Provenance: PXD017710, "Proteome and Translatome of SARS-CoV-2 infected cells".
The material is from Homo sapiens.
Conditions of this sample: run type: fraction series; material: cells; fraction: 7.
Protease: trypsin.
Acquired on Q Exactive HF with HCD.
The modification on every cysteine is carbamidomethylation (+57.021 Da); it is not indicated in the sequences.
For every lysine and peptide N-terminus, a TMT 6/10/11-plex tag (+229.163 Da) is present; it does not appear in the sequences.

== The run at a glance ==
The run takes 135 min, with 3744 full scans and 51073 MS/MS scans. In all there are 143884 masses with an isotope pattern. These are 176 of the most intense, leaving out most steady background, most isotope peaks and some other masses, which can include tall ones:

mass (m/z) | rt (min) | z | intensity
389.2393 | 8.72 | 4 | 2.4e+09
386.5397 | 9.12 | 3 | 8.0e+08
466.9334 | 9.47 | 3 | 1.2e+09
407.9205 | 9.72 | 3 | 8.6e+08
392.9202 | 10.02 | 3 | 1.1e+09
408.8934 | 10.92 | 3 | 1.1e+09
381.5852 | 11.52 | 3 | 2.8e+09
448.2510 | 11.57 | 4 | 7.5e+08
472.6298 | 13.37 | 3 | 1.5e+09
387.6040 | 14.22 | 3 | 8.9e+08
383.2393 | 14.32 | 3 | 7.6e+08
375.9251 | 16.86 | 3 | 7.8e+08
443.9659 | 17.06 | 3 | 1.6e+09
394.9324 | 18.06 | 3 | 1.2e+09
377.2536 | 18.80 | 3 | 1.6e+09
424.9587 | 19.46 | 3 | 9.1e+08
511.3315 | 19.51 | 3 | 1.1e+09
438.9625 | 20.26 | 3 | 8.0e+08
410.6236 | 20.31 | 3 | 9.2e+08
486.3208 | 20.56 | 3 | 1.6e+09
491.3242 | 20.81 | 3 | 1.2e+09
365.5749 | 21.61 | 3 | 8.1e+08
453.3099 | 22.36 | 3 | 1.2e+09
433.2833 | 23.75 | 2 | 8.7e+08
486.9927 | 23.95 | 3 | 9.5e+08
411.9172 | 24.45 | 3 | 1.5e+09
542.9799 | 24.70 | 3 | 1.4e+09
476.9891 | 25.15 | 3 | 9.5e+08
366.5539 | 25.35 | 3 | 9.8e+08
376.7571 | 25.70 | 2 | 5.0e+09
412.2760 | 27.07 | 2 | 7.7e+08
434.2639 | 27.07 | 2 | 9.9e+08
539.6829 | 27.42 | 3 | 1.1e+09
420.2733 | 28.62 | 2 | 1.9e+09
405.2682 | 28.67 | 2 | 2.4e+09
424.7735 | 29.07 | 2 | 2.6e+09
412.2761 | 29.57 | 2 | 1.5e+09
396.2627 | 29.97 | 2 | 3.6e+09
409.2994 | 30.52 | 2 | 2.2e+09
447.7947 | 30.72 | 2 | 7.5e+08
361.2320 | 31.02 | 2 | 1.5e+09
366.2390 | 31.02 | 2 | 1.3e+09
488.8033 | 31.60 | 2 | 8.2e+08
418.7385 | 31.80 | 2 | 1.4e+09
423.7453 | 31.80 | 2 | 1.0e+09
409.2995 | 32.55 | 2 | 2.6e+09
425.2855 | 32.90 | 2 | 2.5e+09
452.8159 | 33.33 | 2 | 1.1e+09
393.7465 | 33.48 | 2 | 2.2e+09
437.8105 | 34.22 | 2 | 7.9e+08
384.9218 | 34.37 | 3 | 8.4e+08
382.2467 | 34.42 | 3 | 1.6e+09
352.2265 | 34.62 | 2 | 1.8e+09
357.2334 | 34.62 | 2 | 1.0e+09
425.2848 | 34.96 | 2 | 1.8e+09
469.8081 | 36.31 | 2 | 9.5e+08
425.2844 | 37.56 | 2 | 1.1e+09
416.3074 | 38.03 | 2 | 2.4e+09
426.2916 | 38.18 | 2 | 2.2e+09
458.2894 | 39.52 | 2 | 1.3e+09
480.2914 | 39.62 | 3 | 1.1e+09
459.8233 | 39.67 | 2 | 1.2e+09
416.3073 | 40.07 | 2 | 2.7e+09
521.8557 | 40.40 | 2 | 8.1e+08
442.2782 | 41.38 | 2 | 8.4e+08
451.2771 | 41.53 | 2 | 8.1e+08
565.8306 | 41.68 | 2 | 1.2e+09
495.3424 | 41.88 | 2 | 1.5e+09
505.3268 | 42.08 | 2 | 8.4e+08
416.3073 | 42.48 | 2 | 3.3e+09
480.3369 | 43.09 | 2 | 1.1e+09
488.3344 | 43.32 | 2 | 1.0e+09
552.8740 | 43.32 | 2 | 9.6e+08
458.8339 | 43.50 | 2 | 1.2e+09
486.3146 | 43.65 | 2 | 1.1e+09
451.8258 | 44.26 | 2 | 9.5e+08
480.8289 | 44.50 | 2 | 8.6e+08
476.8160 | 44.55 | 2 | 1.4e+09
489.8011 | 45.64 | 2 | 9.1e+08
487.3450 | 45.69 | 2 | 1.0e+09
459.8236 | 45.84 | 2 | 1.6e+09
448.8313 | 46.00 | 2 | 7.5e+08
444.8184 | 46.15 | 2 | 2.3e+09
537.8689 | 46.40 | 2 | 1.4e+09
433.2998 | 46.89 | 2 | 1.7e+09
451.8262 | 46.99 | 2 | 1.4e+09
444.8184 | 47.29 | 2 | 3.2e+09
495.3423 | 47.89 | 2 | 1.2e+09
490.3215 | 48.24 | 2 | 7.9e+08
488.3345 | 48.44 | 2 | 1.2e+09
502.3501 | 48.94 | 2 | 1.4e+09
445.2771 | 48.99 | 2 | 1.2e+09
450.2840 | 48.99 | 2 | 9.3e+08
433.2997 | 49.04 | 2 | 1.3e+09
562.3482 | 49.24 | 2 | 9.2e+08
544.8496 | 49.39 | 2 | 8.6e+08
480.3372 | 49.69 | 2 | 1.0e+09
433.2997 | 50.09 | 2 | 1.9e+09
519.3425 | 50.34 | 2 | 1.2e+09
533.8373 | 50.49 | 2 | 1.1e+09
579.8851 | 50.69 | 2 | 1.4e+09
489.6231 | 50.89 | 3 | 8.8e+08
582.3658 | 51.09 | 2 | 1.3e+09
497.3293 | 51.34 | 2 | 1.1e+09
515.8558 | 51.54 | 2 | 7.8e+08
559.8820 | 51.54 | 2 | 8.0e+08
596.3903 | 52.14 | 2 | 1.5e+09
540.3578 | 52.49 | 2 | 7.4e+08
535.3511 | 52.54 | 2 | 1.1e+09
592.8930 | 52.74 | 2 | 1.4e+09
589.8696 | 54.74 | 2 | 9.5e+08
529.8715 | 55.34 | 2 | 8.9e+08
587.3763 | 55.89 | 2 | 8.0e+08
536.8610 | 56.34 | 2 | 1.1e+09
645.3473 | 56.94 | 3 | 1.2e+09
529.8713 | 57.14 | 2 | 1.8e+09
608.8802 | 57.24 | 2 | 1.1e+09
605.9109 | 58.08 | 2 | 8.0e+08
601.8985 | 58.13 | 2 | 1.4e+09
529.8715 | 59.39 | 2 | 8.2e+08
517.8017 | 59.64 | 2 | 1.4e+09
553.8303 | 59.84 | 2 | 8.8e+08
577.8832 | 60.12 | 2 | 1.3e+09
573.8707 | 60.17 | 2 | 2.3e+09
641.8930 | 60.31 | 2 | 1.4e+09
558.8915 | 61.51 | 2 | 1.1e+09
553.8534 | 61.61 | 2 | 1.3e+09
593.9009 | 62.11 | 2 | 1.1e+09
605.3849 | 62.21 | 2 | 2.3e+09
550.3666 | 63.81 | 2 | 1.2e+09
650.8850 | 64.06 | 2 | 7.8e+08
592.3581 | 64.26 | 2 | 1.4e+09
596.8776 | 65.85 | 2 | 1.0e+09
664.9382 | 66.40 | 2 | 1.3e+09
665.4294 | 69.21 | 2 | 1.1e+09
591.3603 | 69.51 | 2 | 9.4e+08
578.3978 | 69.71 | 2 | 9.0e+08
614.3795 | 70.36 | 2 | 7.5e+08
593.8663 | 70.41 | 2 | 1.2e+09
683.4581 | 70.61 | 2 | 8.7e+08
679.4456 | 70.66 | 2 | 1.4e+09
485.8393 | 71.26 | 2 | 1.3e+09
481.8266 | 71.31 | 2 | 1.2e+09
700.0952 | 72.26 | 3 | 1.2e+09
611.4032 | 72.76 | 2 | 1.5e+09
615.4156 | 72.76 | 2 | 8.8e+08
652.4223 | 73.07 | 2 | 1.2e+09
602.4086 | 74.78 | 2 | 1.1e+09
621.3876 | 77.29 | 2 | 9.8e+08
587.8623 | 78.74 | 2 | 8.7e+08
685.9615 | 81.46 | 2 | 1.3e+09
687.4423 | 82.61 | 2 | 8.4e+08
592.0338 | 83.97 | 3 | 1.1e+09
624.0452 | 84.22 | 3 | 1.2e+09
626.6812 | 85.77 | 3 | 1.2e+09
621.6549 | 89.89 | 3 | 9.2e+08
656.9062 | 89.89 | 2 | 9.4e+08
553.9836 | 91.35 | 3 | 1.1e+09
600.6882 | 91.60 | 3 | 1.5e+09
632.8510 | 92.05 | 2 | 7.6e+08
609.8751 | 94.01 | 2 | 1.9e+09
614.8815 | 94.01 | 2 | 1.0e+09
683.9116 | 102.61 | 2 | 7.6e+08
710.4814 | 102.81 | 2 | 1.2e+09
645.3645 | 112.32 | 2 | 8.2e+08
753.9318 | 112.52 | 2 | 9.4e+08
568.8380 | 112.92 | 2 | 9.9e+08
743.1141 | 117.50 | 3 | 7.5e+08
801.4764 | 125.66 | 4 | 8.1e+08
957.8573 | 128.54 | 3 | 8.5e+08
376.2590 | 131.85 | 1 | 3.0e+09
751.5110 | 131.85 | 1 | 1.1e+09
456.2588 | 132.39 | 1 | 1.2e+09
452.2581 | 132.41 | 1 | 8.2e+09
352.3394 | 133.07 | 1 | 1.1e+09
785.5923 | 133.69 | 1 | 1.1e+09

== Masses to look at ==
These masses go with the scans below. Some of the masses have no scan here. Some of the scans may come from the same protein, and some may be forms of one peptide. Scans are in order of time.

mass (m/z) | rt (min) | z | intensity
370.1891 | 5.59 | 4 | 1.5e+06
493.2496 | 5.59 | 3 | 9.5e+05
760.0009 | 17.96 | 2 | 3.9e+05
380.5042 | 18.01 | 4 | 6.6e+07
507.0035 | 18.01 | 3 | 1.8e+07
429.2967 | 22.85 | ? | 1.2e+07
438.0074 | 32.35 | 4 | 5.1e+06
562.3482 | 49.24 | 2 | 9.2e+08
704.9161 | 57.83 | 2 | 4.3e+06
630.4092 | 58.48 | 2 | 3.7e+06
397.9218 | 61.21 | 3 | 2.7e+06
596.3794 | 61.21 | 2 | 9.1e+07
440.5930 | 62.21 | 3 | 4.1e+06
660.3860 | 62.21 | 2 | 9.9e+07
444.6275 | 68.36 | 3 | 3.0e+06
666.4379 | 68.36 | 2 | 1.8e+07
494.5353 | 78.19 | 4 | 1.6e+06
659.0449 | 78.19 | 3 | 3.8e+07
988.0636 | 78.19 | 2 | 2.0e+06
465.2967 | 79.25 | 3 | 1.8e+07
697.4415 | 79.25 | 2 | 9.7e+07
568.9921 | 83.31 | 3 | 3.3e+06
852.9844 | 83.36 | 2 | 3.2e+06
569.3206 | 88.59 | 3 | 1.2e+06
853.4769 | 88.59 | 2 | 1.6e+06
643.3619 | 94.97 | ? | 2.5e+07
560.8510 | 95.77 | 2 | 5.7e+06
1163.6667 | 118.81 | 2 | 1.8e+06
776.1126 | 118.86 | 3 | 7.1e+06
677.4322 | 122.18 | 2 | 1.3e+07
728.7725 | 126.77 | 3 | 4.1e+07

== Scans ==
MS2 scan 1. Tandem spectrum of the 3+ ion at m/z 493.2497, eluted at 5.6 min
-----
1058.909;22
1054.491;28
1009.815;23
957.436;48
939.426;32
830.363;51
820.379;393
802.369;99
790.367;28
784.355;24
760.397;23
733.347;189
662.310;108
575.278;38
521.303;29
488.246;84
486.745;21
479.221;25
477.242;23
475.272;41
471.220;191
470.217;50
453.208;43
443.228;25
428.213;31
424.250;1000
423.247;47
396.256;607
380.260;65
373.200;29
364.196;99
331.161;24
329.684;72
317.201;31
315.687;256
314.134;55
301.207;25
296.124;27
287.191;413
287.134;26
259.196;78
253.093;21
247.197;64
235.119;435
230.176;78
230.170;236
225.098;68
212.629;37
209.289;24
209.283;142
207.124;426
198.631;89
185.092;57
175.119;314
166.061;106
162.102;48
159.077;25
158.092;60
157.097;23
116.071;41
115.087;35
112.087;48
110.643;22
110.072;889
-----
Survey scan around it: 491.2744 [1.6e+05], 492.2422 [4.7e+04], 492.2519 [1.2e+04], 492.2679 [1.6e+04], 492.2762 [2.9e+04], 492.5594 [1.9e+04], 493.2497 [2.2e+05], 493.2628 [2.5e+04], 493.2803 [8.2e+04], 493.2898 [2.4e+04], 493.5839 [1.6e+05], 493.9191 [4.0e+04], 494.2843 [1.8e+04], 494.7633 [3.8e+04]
Fragment annotation: 175.119 = y1 +R, 488.246 = y4 +PSE, 575.278 = y5 +S, 662.310 = y6 +S, 733.347 = y7 +A, 820.379 = y8 +S, 957.436 = y9 +H, 479.221 = y9++, 1054.491 = y10 +P, 287.191 = b1 +G, 424.250 = b2 +H, 212.629 = b2++, 521.303 = b3 +P, 329.684 = b4++ +H, 373.200 = b5++ +S, 158.092 = y1-NH3, 287.134 = y2-NH3, 471.220 = y4-NH3, 802.369 = y8-H2O, 939.426 = y9-H2O, 470.217 = y9-H2O++, 364.196 = b5-H2O++, 443.228 = b7-H2O++, 486.745 = b8-H2O++, 259.196 = a1, 396.256 = a2, 157.097 = int(SP-CO), 159.077 = int(SA), 185.092 = int(SP), 207.124 = int(HP-CO), 225.098 = int(HS), 235.119 = int(HP), 296.124 = int(PSE-H2O), 314.134 = int(PSE), 110.072 = imm. H, 112.087 = imm. R-NH3, 230.170 = tag ion
Leading candidate: GHPHSASSPSER
Conf.: 0.99

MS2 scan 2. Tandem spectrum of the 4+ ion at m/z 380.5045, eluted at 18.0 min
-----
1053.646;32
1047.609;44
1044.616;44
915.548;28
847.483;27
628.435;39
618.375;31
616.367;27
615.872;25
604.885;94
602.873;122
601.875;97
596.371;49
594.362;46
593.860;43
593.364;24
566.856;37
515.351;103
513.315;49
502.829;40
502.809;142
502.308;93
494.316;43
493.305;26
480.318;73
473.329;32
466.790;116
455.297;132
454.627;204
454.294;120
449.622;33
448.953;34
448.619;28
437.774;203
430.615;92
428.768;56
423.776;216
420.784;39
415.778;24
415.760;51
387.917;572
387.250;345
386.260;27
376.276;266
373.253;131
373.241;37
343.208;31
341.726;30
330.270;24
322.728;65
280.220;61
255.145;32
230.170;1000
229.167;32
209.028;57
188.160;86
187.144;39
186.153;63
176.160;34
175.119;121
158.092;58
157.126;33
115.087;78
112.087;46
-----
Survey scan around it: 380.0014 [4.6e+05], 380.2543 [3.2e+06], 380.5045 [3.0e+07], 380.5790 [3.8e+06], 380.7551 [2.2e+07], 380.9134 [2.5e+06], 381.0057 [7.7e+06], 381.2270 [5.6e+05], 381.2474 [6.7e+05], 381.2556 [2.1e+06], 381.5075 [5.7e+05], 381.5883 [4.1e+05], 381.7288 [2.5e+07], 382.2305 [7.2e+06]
Fragment annotation: 376.276 = y1 +K, 466.790 = y6++, 322.728 = b2++ +KG, 387.250 = b3++ +E, 437.774 = b4++ +T, 494.316 = b5++ +L, 515.351 = y2-NH3, 628.435 = y3-NH3, 915.548 = y6-NH3, 428.768 = b4-H2O++, 112.087 = imm. R-NH3, 230.170 = tag ion
Leading candidate: KGETLRK
Conf.: 0.99

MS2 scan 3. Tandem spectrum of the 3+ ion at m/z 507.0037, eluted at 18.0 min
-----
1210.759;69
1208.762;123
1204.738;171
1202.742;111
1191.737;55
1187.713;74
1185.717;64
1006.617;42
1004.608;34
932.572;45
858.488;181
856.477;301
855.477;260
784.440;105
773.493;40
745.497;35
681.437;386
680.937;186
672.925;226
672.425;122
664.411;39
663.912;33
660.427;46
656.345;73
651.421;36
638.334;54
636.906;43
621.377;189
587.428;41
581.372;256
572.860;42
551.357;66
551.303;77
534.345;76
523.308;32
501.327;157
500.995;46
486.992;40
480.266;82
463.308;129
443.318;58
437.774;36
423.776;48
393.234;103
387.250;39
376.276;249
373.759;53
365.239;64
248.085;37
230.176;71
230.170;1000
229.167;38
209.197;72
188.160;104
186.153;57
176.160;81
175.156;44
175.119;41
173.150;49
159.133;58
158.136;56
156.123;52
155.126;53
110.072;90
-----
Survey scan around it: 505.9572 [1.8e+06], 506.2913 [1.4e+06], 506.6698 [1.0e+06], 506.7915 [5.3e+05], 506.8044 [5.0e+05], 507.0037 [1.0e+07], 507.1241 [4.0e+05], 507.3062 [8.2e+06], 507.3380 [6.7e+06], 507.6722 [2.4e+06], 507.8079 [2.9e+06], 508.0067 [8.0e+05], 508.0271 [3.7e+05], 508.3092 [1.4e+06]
Same neutral mass as scan 2, in a different charge state and at about the same time. Shared peaks include scan 2's b3++, b4++ and y1.
Fragment annotation: 376.276 = y1 +K, 373.759 = y4++ +TLR, 932.572 = y6 +GE, 587.428 = b1 +K, 773.493 = b3 +GE, 387.250 = b3++, 437.774 = b4++ +T, 745.497 = a3, 500.995 = parent-H2O+++, 501.327 = parent-NH3+++, 230.170 = tag ion
Leading candidate: KGETLRK
Conf.: 0.90

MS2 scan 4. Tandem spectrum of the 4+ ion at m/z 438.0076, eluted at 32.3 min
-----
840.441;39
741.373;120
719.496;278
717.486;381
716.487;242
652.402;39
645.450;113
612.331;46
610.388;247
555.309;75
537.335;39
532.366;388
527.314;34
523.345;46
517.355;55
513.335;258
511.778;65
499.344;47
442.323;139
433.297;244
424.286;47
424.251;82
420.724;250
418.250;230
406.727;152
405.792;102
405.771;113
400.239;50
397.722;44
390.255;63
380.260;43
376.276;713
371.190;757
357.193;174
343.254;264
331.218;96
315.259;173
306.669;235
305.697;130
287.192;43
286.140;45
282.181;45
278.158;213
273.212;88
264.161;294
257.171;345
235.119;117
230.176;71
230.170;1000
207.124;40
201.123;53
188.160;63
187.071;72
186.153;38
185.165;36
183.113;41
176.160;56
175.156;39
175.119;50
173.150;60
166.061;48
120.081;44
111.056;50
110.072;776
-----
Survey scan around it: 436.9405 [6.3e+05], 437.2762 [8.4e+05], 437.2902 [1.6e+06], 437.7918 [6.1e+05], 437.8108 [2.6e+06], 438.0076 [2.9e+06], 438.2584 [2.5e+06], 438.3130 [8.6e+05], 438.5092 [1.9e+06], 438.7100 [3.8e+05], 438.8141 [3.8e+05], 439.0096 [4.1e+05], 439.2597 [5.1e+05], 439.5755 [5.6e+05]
Fragment annotation: 376.276 = y1 +K, 513.335 = y2 +H, 257.171 = y2++, 610.388 = y3 +P, 305.697 = y3++, 331.218 = b1 +T, 418.250 = b2 +S, 555.309 = b3 +H, 278.158 = b3++, 612.331 = b4 +G, 306.669 = b4++, 741.373 = b5 +E, 371.190 = b5++, 840.441 = b6 +V, 420.724 = b6++, 400.239 = b2-H2O, 511.778 = b8-H2O++, 390.255 = a2, 527.314 = a3, 183.113 = int(IS-H2O), 187.071 = int(GE), 201.123 = int(IS), 207.124 = int(PH-CO), 235.119 = int(PH), 286.140 = int(GEV), 110.072 = imm. H, 230.170 = tag ion
Leading candidate: TSHGEVISVPHK
Conf.: 0.99

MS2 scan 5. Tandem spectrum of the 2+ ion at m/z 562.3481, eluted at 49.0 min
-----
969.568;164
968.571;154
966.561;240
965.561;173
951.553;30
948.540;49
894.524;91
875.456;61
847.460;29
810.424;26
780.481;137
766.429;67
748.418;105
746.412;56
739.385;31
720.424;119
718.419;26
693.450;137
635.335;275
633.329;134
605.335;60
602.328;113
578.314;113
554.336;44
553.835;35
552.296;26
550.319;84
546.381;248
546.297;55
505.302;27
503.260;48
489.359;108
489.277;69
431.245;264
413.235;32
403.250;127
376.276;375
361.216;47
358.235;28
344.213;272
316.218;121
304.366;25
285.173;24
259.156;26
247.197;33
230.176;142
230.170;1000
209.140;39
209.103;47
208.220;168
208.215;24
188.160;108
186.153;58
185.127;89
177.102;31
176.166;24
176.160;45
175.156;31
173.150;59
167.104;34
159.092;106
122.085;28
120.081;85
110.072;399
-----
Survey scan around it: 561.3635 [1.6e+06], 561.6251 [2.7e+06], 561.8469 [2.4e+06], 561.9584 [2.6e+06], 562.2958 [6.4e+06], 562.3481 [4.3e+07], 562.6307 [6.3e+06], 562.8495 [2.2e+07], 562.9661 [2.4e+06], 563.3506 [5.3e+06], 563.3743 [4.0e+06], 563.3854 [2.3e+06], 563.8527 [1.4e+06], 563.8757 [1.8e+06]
Fragment annotation: 376.276 = y1 +K, 489.359 = y2 +L, 693.450 = y4 +GF, 780.481 = y5 +S, 344.213 = b2 +GG, 431.245 = b3 +S, 635.335 = b5 +GF, 748.418 = b6 +L, 413.235 = b3-H2O, 316.218 = a2, 403.250 = a3, 720.424 = a6, 553.835 = parent-NH3++, 120.081 = imm. F, 230.170 = tag ion, 554.336 = parent-NH3++ M+1
Leading candidate: GGSGFLK
Conf.: 0.50
Not ruled out: GGSFGLK (confidence 0.15)
The peaks leave doubt about the order of one residue pair.

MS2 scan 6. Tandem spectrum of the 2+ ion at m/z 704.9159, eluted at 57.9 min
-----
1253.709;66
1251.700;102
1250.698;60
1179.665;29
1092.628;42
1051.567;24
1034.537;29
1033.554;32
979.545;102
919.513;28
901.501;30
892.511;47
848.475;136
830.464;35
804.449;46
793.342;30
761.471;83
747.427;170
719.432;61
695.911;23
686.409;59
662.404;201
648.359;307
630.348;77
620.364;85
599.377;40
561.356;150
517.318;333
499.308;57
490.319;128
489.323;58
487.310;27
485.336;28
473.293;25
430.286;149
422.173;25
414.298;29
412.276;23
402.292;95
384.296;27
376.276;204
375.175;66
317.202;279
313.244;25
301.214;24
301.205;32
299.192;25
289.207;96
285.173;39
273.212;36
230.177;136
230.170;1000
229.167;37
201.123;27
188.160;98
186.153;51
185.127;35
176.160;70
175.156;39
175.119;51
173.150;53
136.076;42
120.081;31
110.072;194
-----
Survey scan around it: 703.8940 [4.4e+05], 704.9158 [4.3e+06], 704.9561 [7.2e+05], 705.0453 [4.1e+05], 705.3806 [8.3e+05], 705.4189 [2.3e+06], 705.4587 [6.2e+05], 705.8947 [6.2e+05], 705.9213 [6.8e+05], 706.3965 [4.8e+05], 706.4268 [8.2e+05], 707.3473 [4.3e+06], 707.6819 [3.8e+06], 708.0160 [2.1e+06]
Fragment annotation: 376.276 = y1 +K, 490.319 = y2 +N, 561.356 = y3 +A, 662.404 = y4 +T, 761.471 = y5 +V, 892.511 = y6 +M, 979.545 = y7 +S, 1092.628 = y8 +L, 317.202 = b1 +S, 430.286 = b2 +L, 517.318 = b3 +S, 648.359 = b4 +M, 747.427 = b5 +V, 848.475 = b6 +T, 919.513 = b7 +A, 1033.554 = b8 +N, 473.293 = y2-NH3, 412.276 = b2-H2O, 499.308 = b3-H2O, 630.348 = b4-H2O, 830.464 = b6-H2O, 901.501 = b7-H2O, 289.207 = a1, 402.292 = a2, 489.323 = a3, 620.364 = a4, 719.432 = a5, 695.911 = parent-H2O++, 201.123 = int(LS), 230.170 = tag ion
Leading candidate: SLSMVTANK
Conf.: 0.99

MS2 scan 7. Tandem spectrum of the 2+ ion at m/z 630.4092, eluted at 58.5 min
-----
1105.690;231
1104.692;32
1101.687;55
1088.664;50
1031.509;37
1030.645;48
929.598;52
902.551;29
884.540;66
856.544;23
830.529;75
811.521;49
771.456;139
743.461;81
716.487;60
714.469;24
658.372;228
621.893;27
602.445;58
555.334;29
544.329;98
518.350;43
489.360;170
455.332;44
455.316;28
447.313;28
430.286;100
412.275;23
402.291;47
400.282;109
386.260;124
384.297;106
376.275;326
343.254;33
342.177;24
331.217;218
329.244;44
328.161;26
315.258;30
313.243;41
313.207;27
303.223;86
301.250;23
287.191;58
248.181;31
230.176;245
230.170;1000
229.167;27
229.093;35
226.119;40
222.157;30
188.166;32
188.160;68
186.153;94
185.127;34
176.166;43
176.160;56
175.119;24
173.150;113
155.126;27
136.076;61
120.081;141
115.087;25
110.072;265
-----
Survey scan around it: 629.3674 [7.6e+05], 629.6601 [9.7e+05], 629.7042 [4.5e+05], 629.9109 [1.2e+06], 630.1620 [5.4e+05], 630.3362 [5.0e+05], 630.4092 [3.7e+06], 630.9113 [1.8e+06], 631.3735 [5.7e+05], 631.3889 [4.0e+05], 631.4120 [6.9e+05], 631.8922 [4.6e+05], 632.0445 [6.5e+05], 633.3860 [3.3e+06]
Fragment annotation: 376.275 = y1 +K, 489.360 = y2 +L, 602.445 = y3 +L, 716.487 = y4 +N, 830.529 = y5 +N, 929.598 = y6 +V, 331.217 = b1 +T, 430.286 = b2 +V, 544.329 = b3 +N, 658.372 = b4 +N, 771.456 = b5 +L, 884.540 = b6 +L, 412.275 = b2-H2O, 303.223 = a1, 402.291 = a2, 743.461 = a5, 856.544 = a6, 621.893 = parent-NH3++, 328.161 = int(VNN), 342.177 = int(NNL), 230.170 = tag ion
Leading candidate: TVNNLLK
Conf.: 0.99

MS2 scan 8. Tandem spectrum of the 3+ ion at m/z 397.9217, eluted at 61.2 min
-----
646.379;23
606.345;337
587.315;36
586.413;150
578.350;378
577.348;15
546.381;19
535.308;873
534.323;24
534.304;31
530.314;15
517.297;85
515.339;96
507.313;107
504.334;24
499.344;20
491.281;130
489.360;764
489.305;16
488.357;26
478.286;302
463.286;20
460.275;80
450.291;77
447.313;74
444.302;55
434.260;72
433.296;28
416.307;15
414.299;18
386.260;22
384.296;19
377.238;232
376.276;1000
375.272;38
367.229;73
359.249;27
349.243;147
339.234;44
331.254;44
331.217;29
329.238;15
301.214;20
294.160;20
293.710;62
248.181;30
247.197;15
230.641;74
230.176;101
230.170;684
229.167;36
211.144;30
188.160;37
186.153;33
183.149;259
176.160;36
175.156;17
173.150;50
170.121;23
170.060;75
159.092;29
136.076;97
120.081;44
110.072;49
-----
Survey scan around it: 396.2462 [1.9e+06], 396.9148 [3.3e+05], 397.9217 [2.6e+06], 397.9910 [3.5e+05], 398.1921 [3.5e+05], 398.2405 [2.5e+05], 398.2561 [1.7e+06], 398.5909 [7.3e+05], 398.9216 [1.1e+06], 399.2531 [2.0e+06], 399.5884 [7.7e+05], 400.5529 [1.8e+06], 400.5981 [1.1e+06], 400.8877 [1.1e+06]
Fragment annotation: 376.276 = y1 +K, 489.360 = y2 +L, 586.413 = y3 +P, 293.710 = y3++, 377.238 = b1 +F, 478.286 = b2 +T, 535.308 = b3 +G, 606.345 = b4 +A, 359.249 = y1-NH3, 460.275 = b2-H2O, 517.297 = b3-H2O, 349.243 = a1, 450.291 = a2, 507.313 = a3, 578.350 = a4, 183.149 = int(PL-CO), 211.144 = int(PL), 120.081 = imm. F, 230.170 = tag ion
Leading candidate: FTGAPLK
Conf.: 0.98

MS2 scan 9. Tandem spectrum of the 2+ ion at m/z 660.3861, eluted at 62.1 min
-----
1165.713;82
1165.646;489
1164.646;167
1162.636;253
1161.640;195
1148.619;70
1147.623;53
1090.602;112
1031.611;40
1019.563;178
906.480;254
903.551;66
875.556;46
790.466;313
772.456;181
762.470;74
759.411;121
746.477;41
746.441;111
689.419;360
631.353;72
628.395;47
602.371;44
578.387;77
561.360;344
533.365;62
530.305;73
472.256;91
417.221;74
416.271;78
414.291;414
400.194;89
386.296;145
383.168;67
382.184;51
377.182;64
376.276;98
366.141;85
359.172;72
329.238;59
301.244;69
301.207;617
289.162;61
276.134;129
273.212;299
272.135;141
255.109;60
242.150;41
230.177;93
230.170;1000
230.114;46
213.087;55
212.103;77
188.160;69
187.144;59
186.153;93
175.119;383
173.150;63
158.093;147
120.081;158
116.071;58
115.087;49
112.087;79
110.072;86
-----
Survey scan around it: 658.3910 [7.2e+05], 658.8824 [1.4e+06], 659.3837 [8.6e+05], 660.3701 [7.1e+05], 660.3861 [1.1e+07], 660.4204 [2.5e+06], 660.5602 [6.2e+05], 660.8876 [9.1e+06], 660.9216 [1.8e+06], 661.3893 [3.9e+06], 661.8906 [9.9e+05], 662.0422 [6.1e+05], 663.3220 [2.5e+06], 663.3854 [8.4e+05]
Fragment annotation: 175.119 = y1 +R, 289.162 = y2 +N, 417.221 = y3 +Q, 530.305 = y4 +I, 631.353 = y5 +T, 759.411 = y6 +Q, 906.480 = y7 +F, 1019.563 = y8 +I, 301.207 = b1 +A, 414.291 = b2 +I, 561.360 = b3 +F, 689.419 = b4 +Q, 790.466 = b5 +T, 903.551 = b6 +I, 1031.611 = b7 +Q, 158.093 = y1-NH3, 272.135 = y2-NH3, 400.194 = y3-NH3, 772.456 = b5-H2O, 273.212 = a1, 386.296 = a2, 533.365 = a3, 762.470 = a5, 875.556 = a6, 212.103 = int(QT-H2O), 230.114 = int(QT), 242.150 = int(IQ), 276.134 = int(FQ), 359.172 = int(FQT-H2O), 377.182 = int(FQT), 112.087 = imm. R-NH3, 120.081 = imm. F, 230.170 = tag ion
Leading candidate: AIFQTIQNR
Conf.: 0.99

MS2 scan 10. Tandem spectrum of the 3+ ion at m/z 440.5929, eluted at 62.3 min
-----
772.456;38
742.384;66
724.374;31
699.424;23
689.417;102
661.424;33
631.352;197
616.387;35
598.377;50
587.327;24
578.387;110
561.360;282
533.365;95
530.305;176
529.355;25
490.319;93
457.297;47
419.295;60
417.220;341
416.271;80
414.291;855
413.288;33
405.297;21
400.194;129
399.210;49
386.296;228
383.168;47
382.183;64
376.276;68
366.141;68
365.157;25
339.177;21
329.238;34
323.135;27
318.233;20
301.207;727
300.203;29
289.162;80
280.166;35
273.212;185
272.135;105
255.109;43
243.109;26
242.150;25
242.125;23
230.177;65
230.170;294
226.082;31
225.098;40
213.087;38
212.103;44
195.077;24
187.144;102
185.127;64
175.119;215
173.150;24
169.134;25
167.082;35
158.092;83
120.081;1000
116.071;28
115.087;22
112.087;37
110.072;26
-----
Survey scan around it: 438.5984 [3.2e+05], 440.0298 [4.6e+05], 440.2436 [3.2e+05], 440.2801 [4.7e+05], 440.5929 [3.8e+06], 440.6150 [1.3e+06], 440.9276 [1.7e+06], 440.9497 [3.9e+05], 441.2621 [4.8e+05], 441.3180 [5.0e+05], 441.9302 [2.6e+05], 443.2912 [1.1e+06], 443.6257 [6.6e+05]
Same neutral mass as scan 9, at another charge and at about the same time. The peaks in common include that scan's b2, b3, b4, y1, y2, y3, y4 and y5.
Fragment annotation: 175.119 = y1 +R, 289.162 = y2 +N, 417.220 = y3 +Q, 530.305 = y4 +I, 631.352 = y5 +T, 301.207 = b1 +A, 414.291 = b2 +I, 561.360 = b3 +F, 689.417 = b4 +Q, 158.092 = y1-NH3, 272.135 = y2-NH3, 399.210 = y3-H2O, 400.194 = y3-NH3, 742.384 = y6-NH3, 772.456 = b5-H2O, 273.212 = a1, 386.296 = a2, 533.365 = a3, 661.424 = a4, 242.150 = int(IQ), 243.109 = int(QN), 112.087 = imm. R-NH3, 120.081 = imm. F, 230.170 = tag ion
Leading candidate: AIFQTIQNR
Conf.: 0.99

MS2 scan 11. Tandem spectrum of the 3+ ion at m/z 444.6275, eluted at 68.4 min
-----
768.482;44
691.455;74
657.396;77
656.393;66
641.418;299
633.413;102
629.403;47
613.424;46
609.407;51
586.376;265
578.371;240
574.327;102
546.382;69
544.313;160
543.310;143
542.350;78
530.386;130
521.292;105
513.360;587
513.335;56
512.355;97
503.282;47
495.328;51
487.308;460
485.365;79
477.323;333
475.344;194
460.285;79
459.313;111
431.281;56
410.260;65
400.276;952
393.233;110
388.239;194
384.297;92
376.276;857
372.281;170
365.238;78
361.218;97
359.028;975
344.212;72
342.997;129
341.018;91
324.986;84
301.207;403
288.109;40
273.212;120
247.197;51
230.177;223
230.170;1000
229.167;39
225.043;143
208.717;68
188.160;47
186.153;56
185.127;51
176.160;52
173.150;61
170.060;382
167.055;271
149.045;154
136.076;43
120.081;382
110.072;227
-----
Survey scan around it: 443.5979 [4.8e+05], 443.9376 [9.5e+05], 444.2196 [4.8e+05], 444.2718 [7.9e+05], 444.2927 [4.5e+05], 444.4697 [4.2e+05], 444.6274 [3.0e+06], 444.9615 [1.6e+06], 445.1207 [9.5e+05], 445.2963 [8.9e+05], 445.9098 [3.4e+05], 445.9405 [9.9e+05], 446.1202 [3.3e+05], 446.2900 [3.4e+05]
Fragment annotation: 376.276 = y1 +K, 477.323 = y2 +T, 578.371 = y3 +T, 691.455 = y4 +L, 410.260 = y5++ +Q, 301.207 = b1 +A, 400.276 = b2 +V, 513.360 = b3 +I, 641.418 = b4 +Q, 459.313 = y2-H2O, 273.212 = a1, 372.281 = a2, 485.365 = a3, 613.424 = a4, 230.170 = tag ion
Leading candidate: AVIQLTTK
Conf.: 0.99

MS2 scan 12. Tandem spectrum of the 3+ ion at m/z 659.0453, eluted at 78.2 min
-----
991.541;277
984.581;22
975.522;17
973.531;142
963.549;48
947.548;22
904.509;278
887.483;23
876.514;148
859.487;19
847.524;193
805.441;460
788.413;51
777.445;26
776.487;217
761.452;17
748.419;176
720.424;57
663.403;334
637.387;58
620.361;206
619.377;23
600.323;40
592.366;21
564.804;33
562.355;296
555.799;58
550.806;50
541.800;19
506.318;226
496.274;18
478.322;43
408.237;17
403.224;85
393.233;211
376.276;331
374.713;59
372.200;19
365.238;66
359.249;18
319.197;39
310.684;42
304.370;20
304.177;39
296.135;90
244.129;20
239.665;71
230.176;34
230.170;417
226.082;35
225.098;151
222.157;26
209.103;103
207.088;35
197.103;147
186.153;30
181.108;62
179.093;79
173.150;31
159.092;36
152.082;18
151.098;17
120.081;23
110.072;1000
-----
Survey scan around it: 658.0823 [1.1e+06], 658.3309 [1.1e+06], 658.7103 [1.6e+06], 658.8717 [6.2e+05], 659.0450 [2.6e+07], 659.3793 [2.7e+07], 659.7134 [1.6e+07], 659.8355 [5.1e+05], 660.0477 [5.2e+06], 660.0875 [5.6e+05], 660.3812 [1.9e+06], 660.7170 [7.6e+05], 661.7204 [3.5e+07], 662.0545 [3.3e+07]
Fragment annotation: 376.276 = y1 +K, 562.355 = y2 +W, 663.403 = y3 +T, 776.487 = y4 +L, 847.524 = y5 +A, 984.581 = y6 +H, 393.233 = b1 +Y, 506.318 = b2 +I, 620.361 = b3 +N, 748.419 = b4 +Q, 805.441 = b5 +G, 904.509 = b6 +V, 991.541 = b7 +S, 564.804 = b8++ +H, 600.323 = b9++ +A, 359.249 = y1-NH3, 788.413 = b5-NH3, 887.483 = b6-NH3, 973.531 = b7-H2O, 555.799 = b8-H2O++, 365.238 = a1, 478.322 = a2, 592.366 = a3, 720.424 = a4, 777.445 = a5, 876.514 = a6, 963.549 = a7, 181.108 = int(HA-CO), 197.103 = int(SH-CO), 207.088 = int(SH-H2O), 209.103 = int(HA), 225.098 = int(SH), 244.129 = int(GVS), 296.135 = int(SHA), 110.072 = imm. H, 159.092 = imm. W, 230.170 = tag ion
Leading candidate: YINQGVSHALTWK
Conf.: 0.99

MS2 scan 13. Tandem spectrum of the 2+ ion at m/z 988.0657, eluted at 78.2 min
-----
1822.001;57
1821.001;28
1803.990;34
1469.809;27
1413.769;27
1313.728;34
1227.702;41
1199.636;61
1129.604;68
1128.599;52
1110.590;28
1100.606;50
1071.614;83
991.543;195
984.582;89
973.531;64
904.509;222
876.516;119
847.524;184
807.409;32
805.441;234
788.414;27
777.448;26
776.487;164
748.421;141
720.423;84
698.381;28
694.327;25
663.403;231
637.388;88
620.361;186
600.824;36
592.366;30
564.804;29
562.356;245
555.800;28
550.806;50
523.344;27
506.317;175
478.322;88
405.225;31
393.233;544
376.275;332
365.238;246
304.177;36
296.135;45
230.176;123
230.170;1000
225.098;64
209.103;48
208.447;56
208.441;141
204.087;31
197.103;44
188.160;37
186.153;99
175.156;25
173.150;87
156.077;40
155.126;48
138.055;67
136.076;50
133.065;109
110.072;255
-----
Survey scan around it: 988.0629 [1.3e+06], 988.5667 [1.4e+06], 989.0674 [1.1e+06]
The same neutral mass as scan 12, in a different charge state and at about the same time. Shared peaks include that scan's b7, b8++, y1, y2, y3, y4, y5 and y6.
Fragment annotation: 376.275 = y1 +K, 562.356 = y2 +W, 663.403 = y3 +T, 776.487 = y4 +L, 847.524 = y5 +A, 984.582 = y6 +H, 1071.614 = y7 +S, 1227.702 = y9 +GV, 1469.809 = y11 +NQ, 393.233 = b1 +Y, 506.317 = b2 +I, 620.361 = b3 +N, 748.421 = b4 +Q, 805.441 = b5 +G, 904.509 = b6 +V, 991.543 = b7 +S, 1128.599 = b8 +H, 564.804 = b8++, 1199.636 = b9 +A, 1413.769 = b11 +LT, 788.414 = b5-NH3, 973.531 = b7-H2O, 1110.590 = b8-H2O, 555.800 = b8-H2O++, 698.381 = b11-H2O++, 365.238 = a1, 478.322 = a2, 592.366 = a3, 720.423 = a4, 777.448 = a5, 876.516 = a6, 1100.606 = a8, 197.103 = int(SH-CO), 209.103 = int(HA), 225.098 = int(SH), 296.135 = int(SHA), 110.072 = imm. H, 136.076 = imm. Y, 230.170 = tag ion, 1129.604 = b8 M+1
Leading candidate: YINQGVSHALTWK
Conf.: 0.99

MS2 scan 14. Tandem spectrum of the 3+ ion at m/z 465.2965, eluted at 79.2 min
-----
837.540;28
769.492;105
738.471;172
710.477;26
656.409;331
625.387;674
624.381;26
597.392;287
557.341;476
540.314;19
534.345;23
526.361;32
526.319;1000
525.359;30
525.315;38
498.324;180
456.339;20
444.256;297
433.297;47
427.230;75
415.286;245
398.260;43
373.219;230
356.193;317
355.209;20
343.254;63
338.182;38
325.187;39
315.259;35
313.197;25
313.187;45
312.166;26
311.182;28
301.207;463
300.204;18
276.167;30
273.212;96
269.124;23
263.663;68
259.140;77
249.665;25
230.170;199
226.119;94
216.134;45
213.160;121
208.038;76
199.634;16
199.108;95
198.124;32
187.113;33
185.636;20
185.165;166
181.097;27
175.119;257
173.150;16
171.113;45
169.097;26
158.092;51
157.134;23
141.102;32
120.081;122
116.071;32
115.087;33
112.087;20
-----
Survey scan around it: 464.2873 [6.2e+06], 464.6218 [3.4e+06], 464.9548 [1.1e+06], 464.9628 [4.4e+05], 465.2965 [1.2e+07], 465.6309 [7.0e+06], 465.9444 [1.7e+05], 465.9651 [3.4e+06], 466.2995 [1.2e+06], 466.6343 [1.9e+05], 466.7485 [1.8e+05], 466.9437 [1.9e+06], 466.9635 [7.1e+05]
Fragment annotation: 175.119 = y1 +R, 276.167 = y2 +T, 373.219 = y3 +P, 187.113 = y3++, 444.256 = y4 +A, 557.341 = y5 +L, 656.409 = y6 +V, 769.492 = y7 +L, 301.207 = b1 +A, 398.260 = b2 +P, 526.319 = b3 +Q, 625.387 = b4 +V, 738.471 = b5 +L, 837.540 = b6 +V, 158.092 = y1-NH3, 259.140 = y2-NH3, 355.209 = y3-H2O, 356.193 = y3-NH3, 427.230 = y4-NH3, 540.314 = y5-NH3, 273.212 = a1, 498.324 = a3, 597.392 = a4, 710.477 = a5, 141.102 = int(AP-CO), 169.097 = int(AP), 171.113 = int(PT-CO), 181.097 = int(PT-H2O), 185.165 = int(VL-CO), 198.124 = int(PQ-CO), 199.108 = int(PT), 213.160 = int(VL), 226.119 = int(PQ), 325.187 = int(PQV), 112.087 = imm. R-NH3, 230.170 = tag ion
Leading candidate: APQVLVLAPTR
Conf.: 0.99

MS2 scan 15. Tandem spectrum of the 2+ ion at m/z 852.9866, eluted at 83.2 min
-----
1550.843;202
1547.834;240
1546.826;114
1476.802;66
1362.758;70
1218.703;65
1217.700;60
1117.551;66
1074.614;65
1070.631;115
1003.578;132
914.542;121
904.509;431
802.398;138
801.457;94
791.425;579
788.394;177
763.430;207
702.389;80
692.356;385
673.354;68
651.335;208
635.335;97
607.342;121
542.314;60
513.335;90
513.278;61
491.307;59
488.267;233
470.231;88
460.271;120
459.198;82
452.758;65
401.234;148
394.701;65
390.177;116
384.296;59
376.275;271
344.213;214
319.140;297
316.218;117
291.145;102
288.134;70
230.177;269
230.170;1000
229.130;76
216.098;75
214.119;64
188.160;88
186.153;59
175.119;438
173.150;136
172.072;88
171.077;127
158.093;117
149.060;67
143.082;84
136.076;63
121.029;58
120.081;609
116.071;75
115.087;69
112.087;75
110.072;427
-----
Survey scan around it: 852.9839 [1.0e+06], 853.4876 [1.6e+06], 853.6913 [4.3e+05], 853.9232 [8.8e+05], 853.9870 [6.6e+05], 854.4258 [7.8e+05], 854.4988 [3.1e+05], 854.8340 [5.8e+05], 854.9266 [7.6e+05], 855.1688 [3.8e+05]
Fragment annotation: 175.119 = y1 +R, 702.389 = y7, 801.457 = y8 +V, 914.542 = y9 +L, 1070.631 = y11 +GV, 1217.700 = y12 +F, 344.213 = b1 +N, 401.234 = b2 +G, 488.267 = b3 +S, 635.335 = b4 +F, 692.356 = b5 +G, 791.425 = b6 +V, 904.509 = b7 +L, 1003.578 = b8 +V, 1074.614 = b9 +A, 158.093 = y1-NH3, 229.130 = y2-NH3, 513.278 = y5-NH3, 316.218 = a1, 460.271 = a3, 607.342 = a4, 763.430 = a6, 115.087 = int(AA-CO), 143.082 = int(AA), 214.119 = int(NV), 216.098 = int(TN), 112.087 = imm. R-NH3, 120.081 = imm. F, 230.170 = tag ion, 1218.703 = y12 M+1
Leading candidate: NGSFGVLVATNVAAR
Conf.: 0.99

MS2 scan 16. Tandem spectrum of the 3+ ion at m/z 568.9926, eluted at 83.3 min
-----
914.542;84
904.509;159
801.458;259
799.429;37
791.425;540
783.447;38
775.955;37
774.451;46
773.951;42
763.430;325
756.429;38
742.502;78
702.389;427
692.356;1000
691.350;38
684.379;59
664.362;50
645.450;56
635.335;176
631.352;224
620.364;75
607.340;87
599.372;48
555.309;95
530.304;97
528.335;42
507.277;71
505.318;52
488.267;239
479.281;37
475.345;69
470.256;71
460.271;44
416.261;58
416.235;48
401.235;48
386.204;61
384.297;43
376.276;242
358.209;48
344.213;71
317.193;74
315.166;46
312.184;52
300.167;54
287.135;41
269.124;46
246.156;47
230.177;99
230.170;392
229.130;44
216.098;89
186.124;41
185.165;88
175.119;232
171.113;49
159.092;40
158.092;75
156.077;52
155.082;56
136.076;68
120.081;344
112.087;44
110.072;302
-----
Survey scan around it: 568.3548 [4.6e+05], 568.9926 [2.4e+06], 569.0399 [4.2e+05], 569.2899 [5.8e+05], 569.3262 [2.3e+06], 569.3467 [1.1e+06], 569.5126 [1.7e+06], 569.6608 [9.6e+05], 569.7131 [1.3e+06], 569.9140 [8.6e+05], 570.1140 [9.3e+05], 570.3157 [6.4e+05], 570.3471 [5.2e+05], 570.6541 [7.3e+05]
The same neutral mass as scan 15, in a different charge state and at about the same time. The peaks in common include scan 15's b4, b5, b6, b7, y1, y7, y8 and y9.
Fragment annotation: 175.119 = y1 +R, 246.156 = y2 +A, 317.193 = y3 +A, 416.261 = y4 +V, 530.304 = y5 +N, 631.352 = y6 +T, 702.389 = y7 +A, 801.458 = y8 +V, 914.542 = y9 +L, 344.213 = b1 +N, 401.235 = b2 +G, 488.267 = b3 +S, 635.335 = b4 +F, 692.356 = b5 +G, 791.425 = b6 +V, 904.509 = b7 +L, 158.092 = y1-NH3, 229.130 = y2-NH3, 300.167 = y3-NH3, 684.379 = y7-H2O, 783.447 = y8-H2O, 470.256 = b3-H2O, 460.271 = a3, 607.340 = a4, 664.362 = a5, 763.430 = a6, 171.113 = int(VA), 216.098 = int(TN), 269.124 = int(ATN-H2O), 287.135 = int(ATN), 315.166 = int(TNV), 386.204 = int(VATN), 112.087 = imm. R-NH3, 120.081 = imm. F, 230.170 = tag ion
Leading candidate: NGSFGVLVATNVAAR
Conf.: 0.99

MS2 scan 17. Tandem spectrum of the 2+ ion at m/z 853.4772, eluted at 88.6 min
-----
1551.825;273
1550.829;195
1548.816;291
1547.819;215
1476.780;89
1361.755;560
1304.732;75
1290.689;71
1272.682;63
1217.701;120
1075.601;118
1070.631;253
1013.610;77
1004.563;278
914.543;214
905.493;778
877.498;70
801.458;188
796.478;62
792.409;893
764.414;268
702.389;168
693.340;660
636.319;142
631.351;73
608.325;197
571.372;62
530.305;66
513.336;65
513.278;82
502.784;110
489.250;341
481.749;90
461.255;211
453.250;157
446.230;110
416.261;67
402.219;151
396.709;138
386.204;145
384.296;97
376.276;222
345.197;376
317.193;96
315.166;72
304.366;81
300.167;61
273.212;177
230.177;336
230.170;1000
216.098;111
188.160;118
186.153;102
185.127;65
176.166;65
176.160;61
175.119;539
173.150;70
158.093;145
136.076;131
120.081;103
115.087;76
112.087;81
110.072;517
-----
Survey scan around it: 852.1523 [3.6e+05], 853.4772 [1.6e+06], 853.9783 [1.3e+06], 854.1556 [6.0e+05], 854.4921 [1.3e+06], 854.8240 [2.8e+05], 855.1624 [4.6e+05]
Against scan 15, the neutral mass is about 0.98 Da heavier. Recurring here: scan 15's y1, y7, y8, y9, y11 and y12. Moved by the same mass: scan 15's b1 to 345.197, b2 to 402.219, b3 to 489.250, b4 to 636.319, b5 to 693.340.
Fragment annotation: 175.119 = y1 +R, 317.193 = y3 +AA, 416.261 = y4 +V, 530.305 = y5 +N, 631.351 = y6 +T, 702.389 = y7 +A, 801.458 = y8 +V, 914.543 = y9 +L, 1013.610 = y10 +V, 1070.631 = y11 +G, 1217.701 = y12 +F, 1304.732 = y13 +S, 1361.755 = y14 +G, 345.197 = b1 +N(deam), 402.219 = b2 +G, 489.250 = b3 +S, 636.319 = b4 +F, 693.340 = b5 +G, 792.409 = b6 +V, 905.493 = b7 +L, 1004.563 = b8 +V, 1075.601 = b9 +A, 1290.689 = b11 +TN, 158.093 = y1-NH3, 300.167 = y3-NH3, 513.278 = y5-NH3, 1272.682 = b11-H2O, 461.255 = a3, 608.325 = a4, 764.414 = a6, 877.498 = a7, 216.098 = int(TN), 315.166 = int(TNV), 386.204 = int(VATN), 112.087 = imm. R-NH3, 120.081 = imm. F, 230.170 = tag ion
Leading candidate: N(deam)GSFGVLVATNVAAR
Conf.: 0.99

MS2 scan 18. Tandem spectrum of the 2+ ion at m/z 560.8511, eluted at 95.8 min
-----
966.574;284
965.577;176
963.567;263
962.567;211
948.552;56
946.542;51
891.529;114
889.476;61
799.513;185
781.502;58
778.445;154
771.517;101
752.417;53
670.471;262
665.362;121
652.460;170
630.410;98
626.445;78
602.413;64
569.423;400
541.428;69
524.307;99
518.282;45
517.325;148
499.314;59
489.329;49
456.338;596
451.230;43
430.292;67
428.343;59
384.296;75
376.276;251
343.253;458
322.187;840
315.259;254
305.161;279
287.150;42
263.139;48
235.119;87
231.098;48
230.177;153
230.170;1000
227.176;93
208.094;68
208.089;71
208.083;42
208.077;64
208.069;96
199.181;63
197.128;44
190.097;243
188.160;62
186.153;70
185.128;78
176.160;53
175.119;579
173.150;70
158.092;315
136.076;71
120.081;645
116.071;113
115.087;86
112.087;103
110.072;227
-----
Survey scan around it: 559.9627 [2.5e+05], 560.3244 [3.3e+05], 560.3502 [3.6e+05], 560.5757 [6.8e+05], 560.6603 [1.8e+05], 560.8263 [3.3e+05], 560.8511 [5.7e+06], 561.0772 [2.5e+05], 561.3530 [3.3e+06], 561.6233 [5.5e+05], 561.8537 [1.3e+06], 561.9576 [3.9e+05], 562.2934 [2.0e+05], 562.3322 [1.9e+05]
Fragment annotation: 175.119 = y1 +R, 322.187 = y2 +F, 451.230 = y3 +E, 665.362 = y5 +LT, 778.445 = y6 +L, 343.253 = b1 +L, 456.338 = b2 +L, 569.423 = b3 +L, 670.471 = b4 +T, 799.513 = b5 +E, 158.092 = y1-NH3, 305.161 = y2-NH3, 652.460 = b4-H2O, 781.502 = b5-H2O, 315.259 = a1, 428.343 = a2, 541.428 = a3, 771.517 = a5, 199.181 = int(LL-CO), 227.176 = int(LL), 231.098 = int(TE), 112.087 = imm. R-NH3, 120.081 = imm. F, 230.170 = tag ion
Leading candidate: LLLTEFR
Conf.: 0.99

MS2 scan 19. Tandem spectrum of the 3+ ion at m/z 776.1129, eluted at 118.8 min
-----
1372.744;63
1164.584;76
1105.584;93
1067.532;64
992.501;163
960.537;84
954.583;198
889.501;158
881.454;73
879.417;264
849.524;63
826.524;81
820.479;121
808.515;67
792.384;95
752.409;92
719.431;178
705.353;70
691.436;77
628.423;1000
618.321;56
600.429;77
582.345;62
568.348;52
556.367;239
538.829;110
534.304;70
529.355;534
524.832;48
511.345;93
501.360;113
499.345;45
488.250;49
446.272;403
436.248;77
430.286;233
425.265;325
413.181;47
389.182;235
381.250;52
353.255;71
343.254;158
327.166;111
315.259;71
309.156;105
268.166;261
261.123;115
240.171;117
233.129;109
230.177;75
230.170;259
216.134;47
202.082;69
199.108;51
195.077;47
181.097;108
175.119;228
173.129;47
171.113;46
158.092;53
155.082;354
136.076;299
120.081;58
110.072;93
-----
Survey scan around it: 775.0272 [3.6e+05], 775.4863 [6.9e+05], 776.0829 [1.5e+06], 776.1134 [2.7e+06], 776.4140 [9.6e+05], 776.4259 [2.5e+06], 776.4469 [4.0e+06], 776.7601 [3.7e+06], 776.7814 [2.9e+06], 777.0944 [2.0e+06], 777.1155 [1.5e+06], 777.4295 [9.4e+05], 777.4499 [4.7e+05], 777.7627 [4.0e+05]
Fragment annotation: 175.119 = y1 +R, 446.272 = y4 +GTL, 618.321 = y6 +GD, 705.353 = y7 +S, 792.384 = y8 +S, 879.417 = y9 +S, 992.501 = y10 +L, 1105.584 = y11 +L, 1372.744 = y14 +PGL, 343.254 = b1 +I, 430.286 = b2 +S, 529.355 = b3 +V, 628.423 = b4 +V, 826.524 = b6 +PT, 954.583 = b7 +Q, 158.092 = y1-NH3, 511.345 = b3-H2O, 808.515 = b6-H2O, 315.259 = a1, 501.360 = a3, 600.429 = a4, 155.082 = int(PG), 171.113 = int(GL), 181.097 = int(PT-H2O), 199.108 = int(PT), 268.166 = int(PGL), 309.156 = int(PTQ-H2O), 327.166 = int(PTQ), 381.250 = int(PGLL), 230.170 = tag ion
Leading candidate: ISVVPTQPGLLLSSSGDGTLR
Conf.: 0.99
Further peaks fit a co-eluting peptide: KFDLNSPWEAFPVYR (3+), giving 534.304 = y4, 752.409 = y6, 849.524 = b3, 881.454 = y7, 1067.532 = y8, 1164.584 = y9

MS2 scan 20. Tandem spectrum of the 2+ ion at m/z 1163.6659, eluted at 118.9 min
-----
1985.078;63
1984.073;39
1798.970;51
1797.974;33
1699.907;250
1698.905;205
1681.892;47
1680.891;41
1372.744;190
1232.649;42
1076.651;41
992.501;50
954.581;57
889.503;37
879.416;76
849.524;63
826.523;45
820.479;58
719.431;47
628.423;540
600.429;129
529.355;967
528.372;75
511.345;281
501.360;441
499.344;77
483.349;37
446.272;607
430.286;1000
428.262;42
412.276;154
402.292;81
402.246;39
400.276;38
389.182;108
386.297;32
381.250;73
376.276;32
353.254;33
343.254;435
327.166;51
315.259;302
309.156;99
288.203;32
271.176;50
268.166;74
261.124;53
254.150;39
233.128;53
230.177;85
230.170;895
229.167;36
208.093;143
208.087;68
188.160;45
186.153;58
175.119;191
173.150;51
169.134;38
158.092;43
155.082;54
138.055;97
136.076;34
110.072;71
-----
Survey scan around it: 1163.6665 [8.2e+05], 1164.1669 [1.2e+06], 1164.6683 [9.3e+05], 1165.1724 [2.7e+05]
The same neutral mass as scan 19, in a different charge state and at about the same time. Shared peaks include scan 19's b4, b6, b7, y1, y4, y9, y10 and y14.
Fragment annotation: 175.119 = y1 +R, 288.203 = y2 +L, 446.272 = y4 +GT, 879.416 = y9, 992.501 = y10 +L, 1372.744 = y14, 1698.905 = y17 +PTQ, 1797.974 = y18 +V, 1984.073 = y20 +SV, 343.254 = b1 +I, 430.286 = b2 +S, 529.355 = b3 +V, 628.423 = b4 +V, 826.523 = b6 +PT, 954.581 = b7 +Q, 158.092 = y1-NH3, 271.176 = y2-NH3, 428.262 = y4-H2O, 1680.891 = y17-H2O, 412.276 = b2-H2O, 511.345 = b3-H2O, 315.259 = a1, 402.292 = a2, 501.360 = a3, 600.429 = a4, 155.082 = int(PG), 268.166 = int(PGL), 309.156 = int(PTQ-H2O), 327.166 = int(PTQ), 381.250 = int(PGLL), 230.170 = tag ion, 1681.892 = y17-H2O M+1, 1699.907 = y17 M+1, 1798.970 = y18 M+1, 1985.078 = y20 M+1
Leading candidate: ISVVPTQPGLLLSSSGDGTLR
Conf.: 0.99

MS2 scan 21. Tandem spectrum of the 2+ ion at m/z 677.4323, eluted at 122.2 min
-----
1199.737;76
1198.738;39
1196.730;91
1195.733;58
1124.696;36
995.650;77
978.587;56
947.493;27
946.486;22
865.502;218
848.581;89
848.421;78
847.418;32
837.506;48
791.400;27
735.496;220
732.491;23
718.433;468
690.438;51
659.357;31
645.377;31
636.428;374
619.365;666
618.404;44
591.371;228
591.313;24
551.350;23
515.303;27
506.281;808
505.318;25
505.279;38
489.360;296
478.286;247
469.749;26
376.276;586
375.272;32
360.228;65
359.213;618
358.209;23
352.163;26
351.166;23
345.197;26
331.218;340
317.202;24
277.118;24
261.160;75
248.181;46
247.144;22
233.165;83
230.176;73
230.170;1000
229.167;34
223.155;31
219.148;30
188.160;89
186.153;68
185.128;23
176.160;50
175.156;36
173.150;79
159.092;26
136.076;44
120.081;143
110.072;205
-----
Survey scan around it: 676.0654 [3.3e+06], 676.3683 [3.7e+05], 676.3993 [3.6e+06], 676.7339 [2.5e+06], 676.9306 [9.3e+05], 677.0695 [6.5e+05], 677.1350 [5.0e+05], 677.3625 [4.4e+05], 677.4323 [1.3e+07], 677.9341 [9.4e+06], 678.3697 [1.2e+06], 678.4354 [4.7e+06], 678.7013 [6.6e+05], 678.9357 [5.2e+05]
Fragment annotation: 376.276 = y1 +K, 489.360 = y2 +L, 636.428 = y3 +F, 735.496 = y4 +V, 848.581 = y5 +I, 995.650 = y6 +F, 359.213 = b1 +E, 506.281 = b2 +F, 619.365 = b3 +I, 718.433 = b4 +V, 865.502 = b5 +F, 978.587 = b6 +L, 331.218 = a1, 478.286 = a2, 591.371 = a3, 690.438 = a4, 837.506 = a5, 219.148 = int(VF-CO), 233.165 = int(FI-CO), 247.144 = int(VF), 261.160 = int(FI), 360.228 = int(FIV), 120.081 = imm. F, 230.170 = tag ion
Leading candidate: EFIVFLK
Conf.: 0.99

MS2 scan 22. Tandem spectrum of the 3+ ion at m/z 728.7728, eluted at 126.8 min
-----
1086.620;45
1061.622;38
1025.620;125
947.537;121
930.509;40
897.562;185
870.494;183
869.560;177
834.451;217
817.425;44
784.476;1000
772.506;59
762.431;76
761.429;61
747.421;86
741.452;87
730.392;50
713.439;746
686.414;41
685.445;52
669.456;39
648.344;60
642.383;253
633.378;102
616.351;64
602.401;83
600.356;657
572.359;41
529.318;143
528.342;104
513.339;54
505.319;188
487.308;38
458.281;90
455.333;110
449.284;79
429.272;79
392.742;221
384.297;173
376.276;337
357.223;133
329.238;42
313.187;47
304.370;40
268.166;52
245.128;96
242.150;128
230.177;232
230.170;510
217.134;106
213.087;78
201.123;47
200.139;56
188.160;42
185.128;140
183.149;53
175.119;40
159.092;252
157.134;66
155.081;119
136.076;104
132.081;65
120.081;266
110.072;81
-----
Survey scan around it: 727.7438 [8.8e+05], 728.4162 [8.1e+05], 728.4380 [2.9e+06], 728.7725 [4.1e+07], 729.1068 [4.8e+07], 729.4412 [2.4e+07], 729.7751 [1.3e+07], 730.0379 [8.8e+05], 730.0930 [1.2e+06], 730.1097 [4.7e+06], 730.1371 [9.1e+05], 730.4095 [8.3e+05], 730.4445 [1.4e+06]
Fragment annotation: 376.276 = y1 +K, 505.319 = y2 +E, 633.378 = y3 +Q, 747.421 = y4 +N, 834.451 = y5 +S, 947.537 = y6 +I, 329.238 = b1 +V, 458.281 = b2 +E, 529.318 = b3 +A, 600.356 = b4 +A, 713.439 = b5 +I, 784.476 = b6 +A, 897.562 = b7 +L, 1025.620 = b8 +Q, 487.308 = y2-H2O, 616.351 = y3-NH3, 730.392 = y4-NH3, 817.425 = y5-NH3, 930.509 = y6-NH3, 572.359 = a4, 685.445 = a5, 157.134 = int(AI-CO), 185.128 = int(AI), 201.123 = int(IS), 242.150 = int(LQ), 313.187 = int(ALQ), 230.170 = tag ion
Leading candidate: VEAAIALQVLISNQEK
Conf.: 0.99

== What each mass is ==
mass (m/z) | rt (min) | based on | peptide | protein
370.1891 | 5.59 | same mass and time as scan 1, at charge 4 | GHPHSASSPSER | NCAPH
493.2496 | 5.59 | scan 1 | GHPHSASSPSER | NCAPH
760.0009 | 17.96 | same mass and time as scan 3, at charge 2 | KGETLRK | DDX21
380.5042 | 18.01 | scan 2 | KGETLRK | DDX21
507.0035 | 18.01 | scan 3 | KGETLRK | DDX21
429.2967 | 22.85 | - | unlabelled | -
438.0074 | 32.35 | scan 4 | TSHGEVISVPHK | MTX1
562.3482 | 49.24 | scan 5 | GGSGFLK (uncertain) | HEATR5B, if the peptide is right
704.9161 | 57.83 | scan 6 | SLSMVTANK | HID1
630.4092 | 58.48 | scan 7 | TVNNLLK | HEATR5B (or a close relative)
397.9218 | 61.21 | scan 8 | FTGAPLK | MTX1
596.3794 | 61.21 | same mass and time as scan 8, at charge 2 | FTGAPLK | MTX1
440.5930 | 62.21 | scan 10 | AIFQTIQNR | IPO7
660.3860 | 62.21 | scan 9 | AIFQTIQNR | IPO7
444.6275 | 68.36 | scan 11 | AVIQLTTK | HID1
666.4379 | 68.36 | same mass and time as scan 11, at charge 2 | AVIQLTTK | HID1
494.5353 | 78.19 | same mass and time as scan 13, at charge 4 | YINQGVSHALTWK | IPO7
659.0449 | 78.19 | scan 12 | YINQGVSHALTWK | IPO7
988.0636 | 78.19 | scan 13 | YINQGVSHALTWK | IPO7
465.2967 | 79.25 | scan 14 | APQVLVLAPTR | DDX21
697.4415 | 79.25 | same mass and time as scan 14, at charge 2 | APQVLVLAPTR | DDX21
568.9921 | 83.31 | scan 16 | NGSFGVLVATNVAAR | DDX21
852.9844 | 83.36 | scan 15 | NGSFGVLVATNVAAR | DDX21
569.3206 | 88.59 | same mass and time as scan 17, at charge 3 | N(deam)GSFGVLVATNVAAR | DDX21
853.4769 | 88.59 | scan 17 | N(deam)GSFGVLVATNVAAR | DDX21
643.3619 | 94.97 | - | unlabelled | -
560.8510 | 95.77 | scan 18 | LLLTEFR | NBN
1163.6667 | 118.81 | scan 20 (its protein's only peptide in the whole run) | ISVVPTQPGLLLSSSGDGTLR | WDR4 (rests on one peptide)
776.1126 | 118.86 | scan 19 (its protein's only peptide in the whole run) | ISVVPTQPGLLLSSSGDGTLR | WDR4 (rests on one peptide)
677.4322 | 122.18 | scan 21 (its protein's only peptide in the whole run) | EFIVFLK | C2orf76 (rests on one peptide)
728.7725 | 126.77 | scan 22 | VEAAIALQVLISNQEK | IPO7

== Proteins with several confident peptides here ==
- Scans 2, 3, 14, 15, 16 and 17: 3 peptides of Nucleolar RNA helicase 2 (DDX21, Q9NR30). These scans cover residues 19-25, 260-270 and 485-499 of its 783 residues.
- Scans 4 and 8: 2 peptides of Metaxin-1 (MTX1, Q13505). These scans cover residues 181-187 and 207-218 of its 466 residues.
- Scans 6 and 11: 2 peptides of Protein HID1 (HID1, Q8IV36). These scans cover residues 13-20 and 497-505 of its 788 residues.
- Scans 9, 10, 12, 13 and 22: 3 peptides of Importin-7 (IPO7, O95373). These scans cover residues 328-340, 515-530 and 964-972 of its 1038 residues.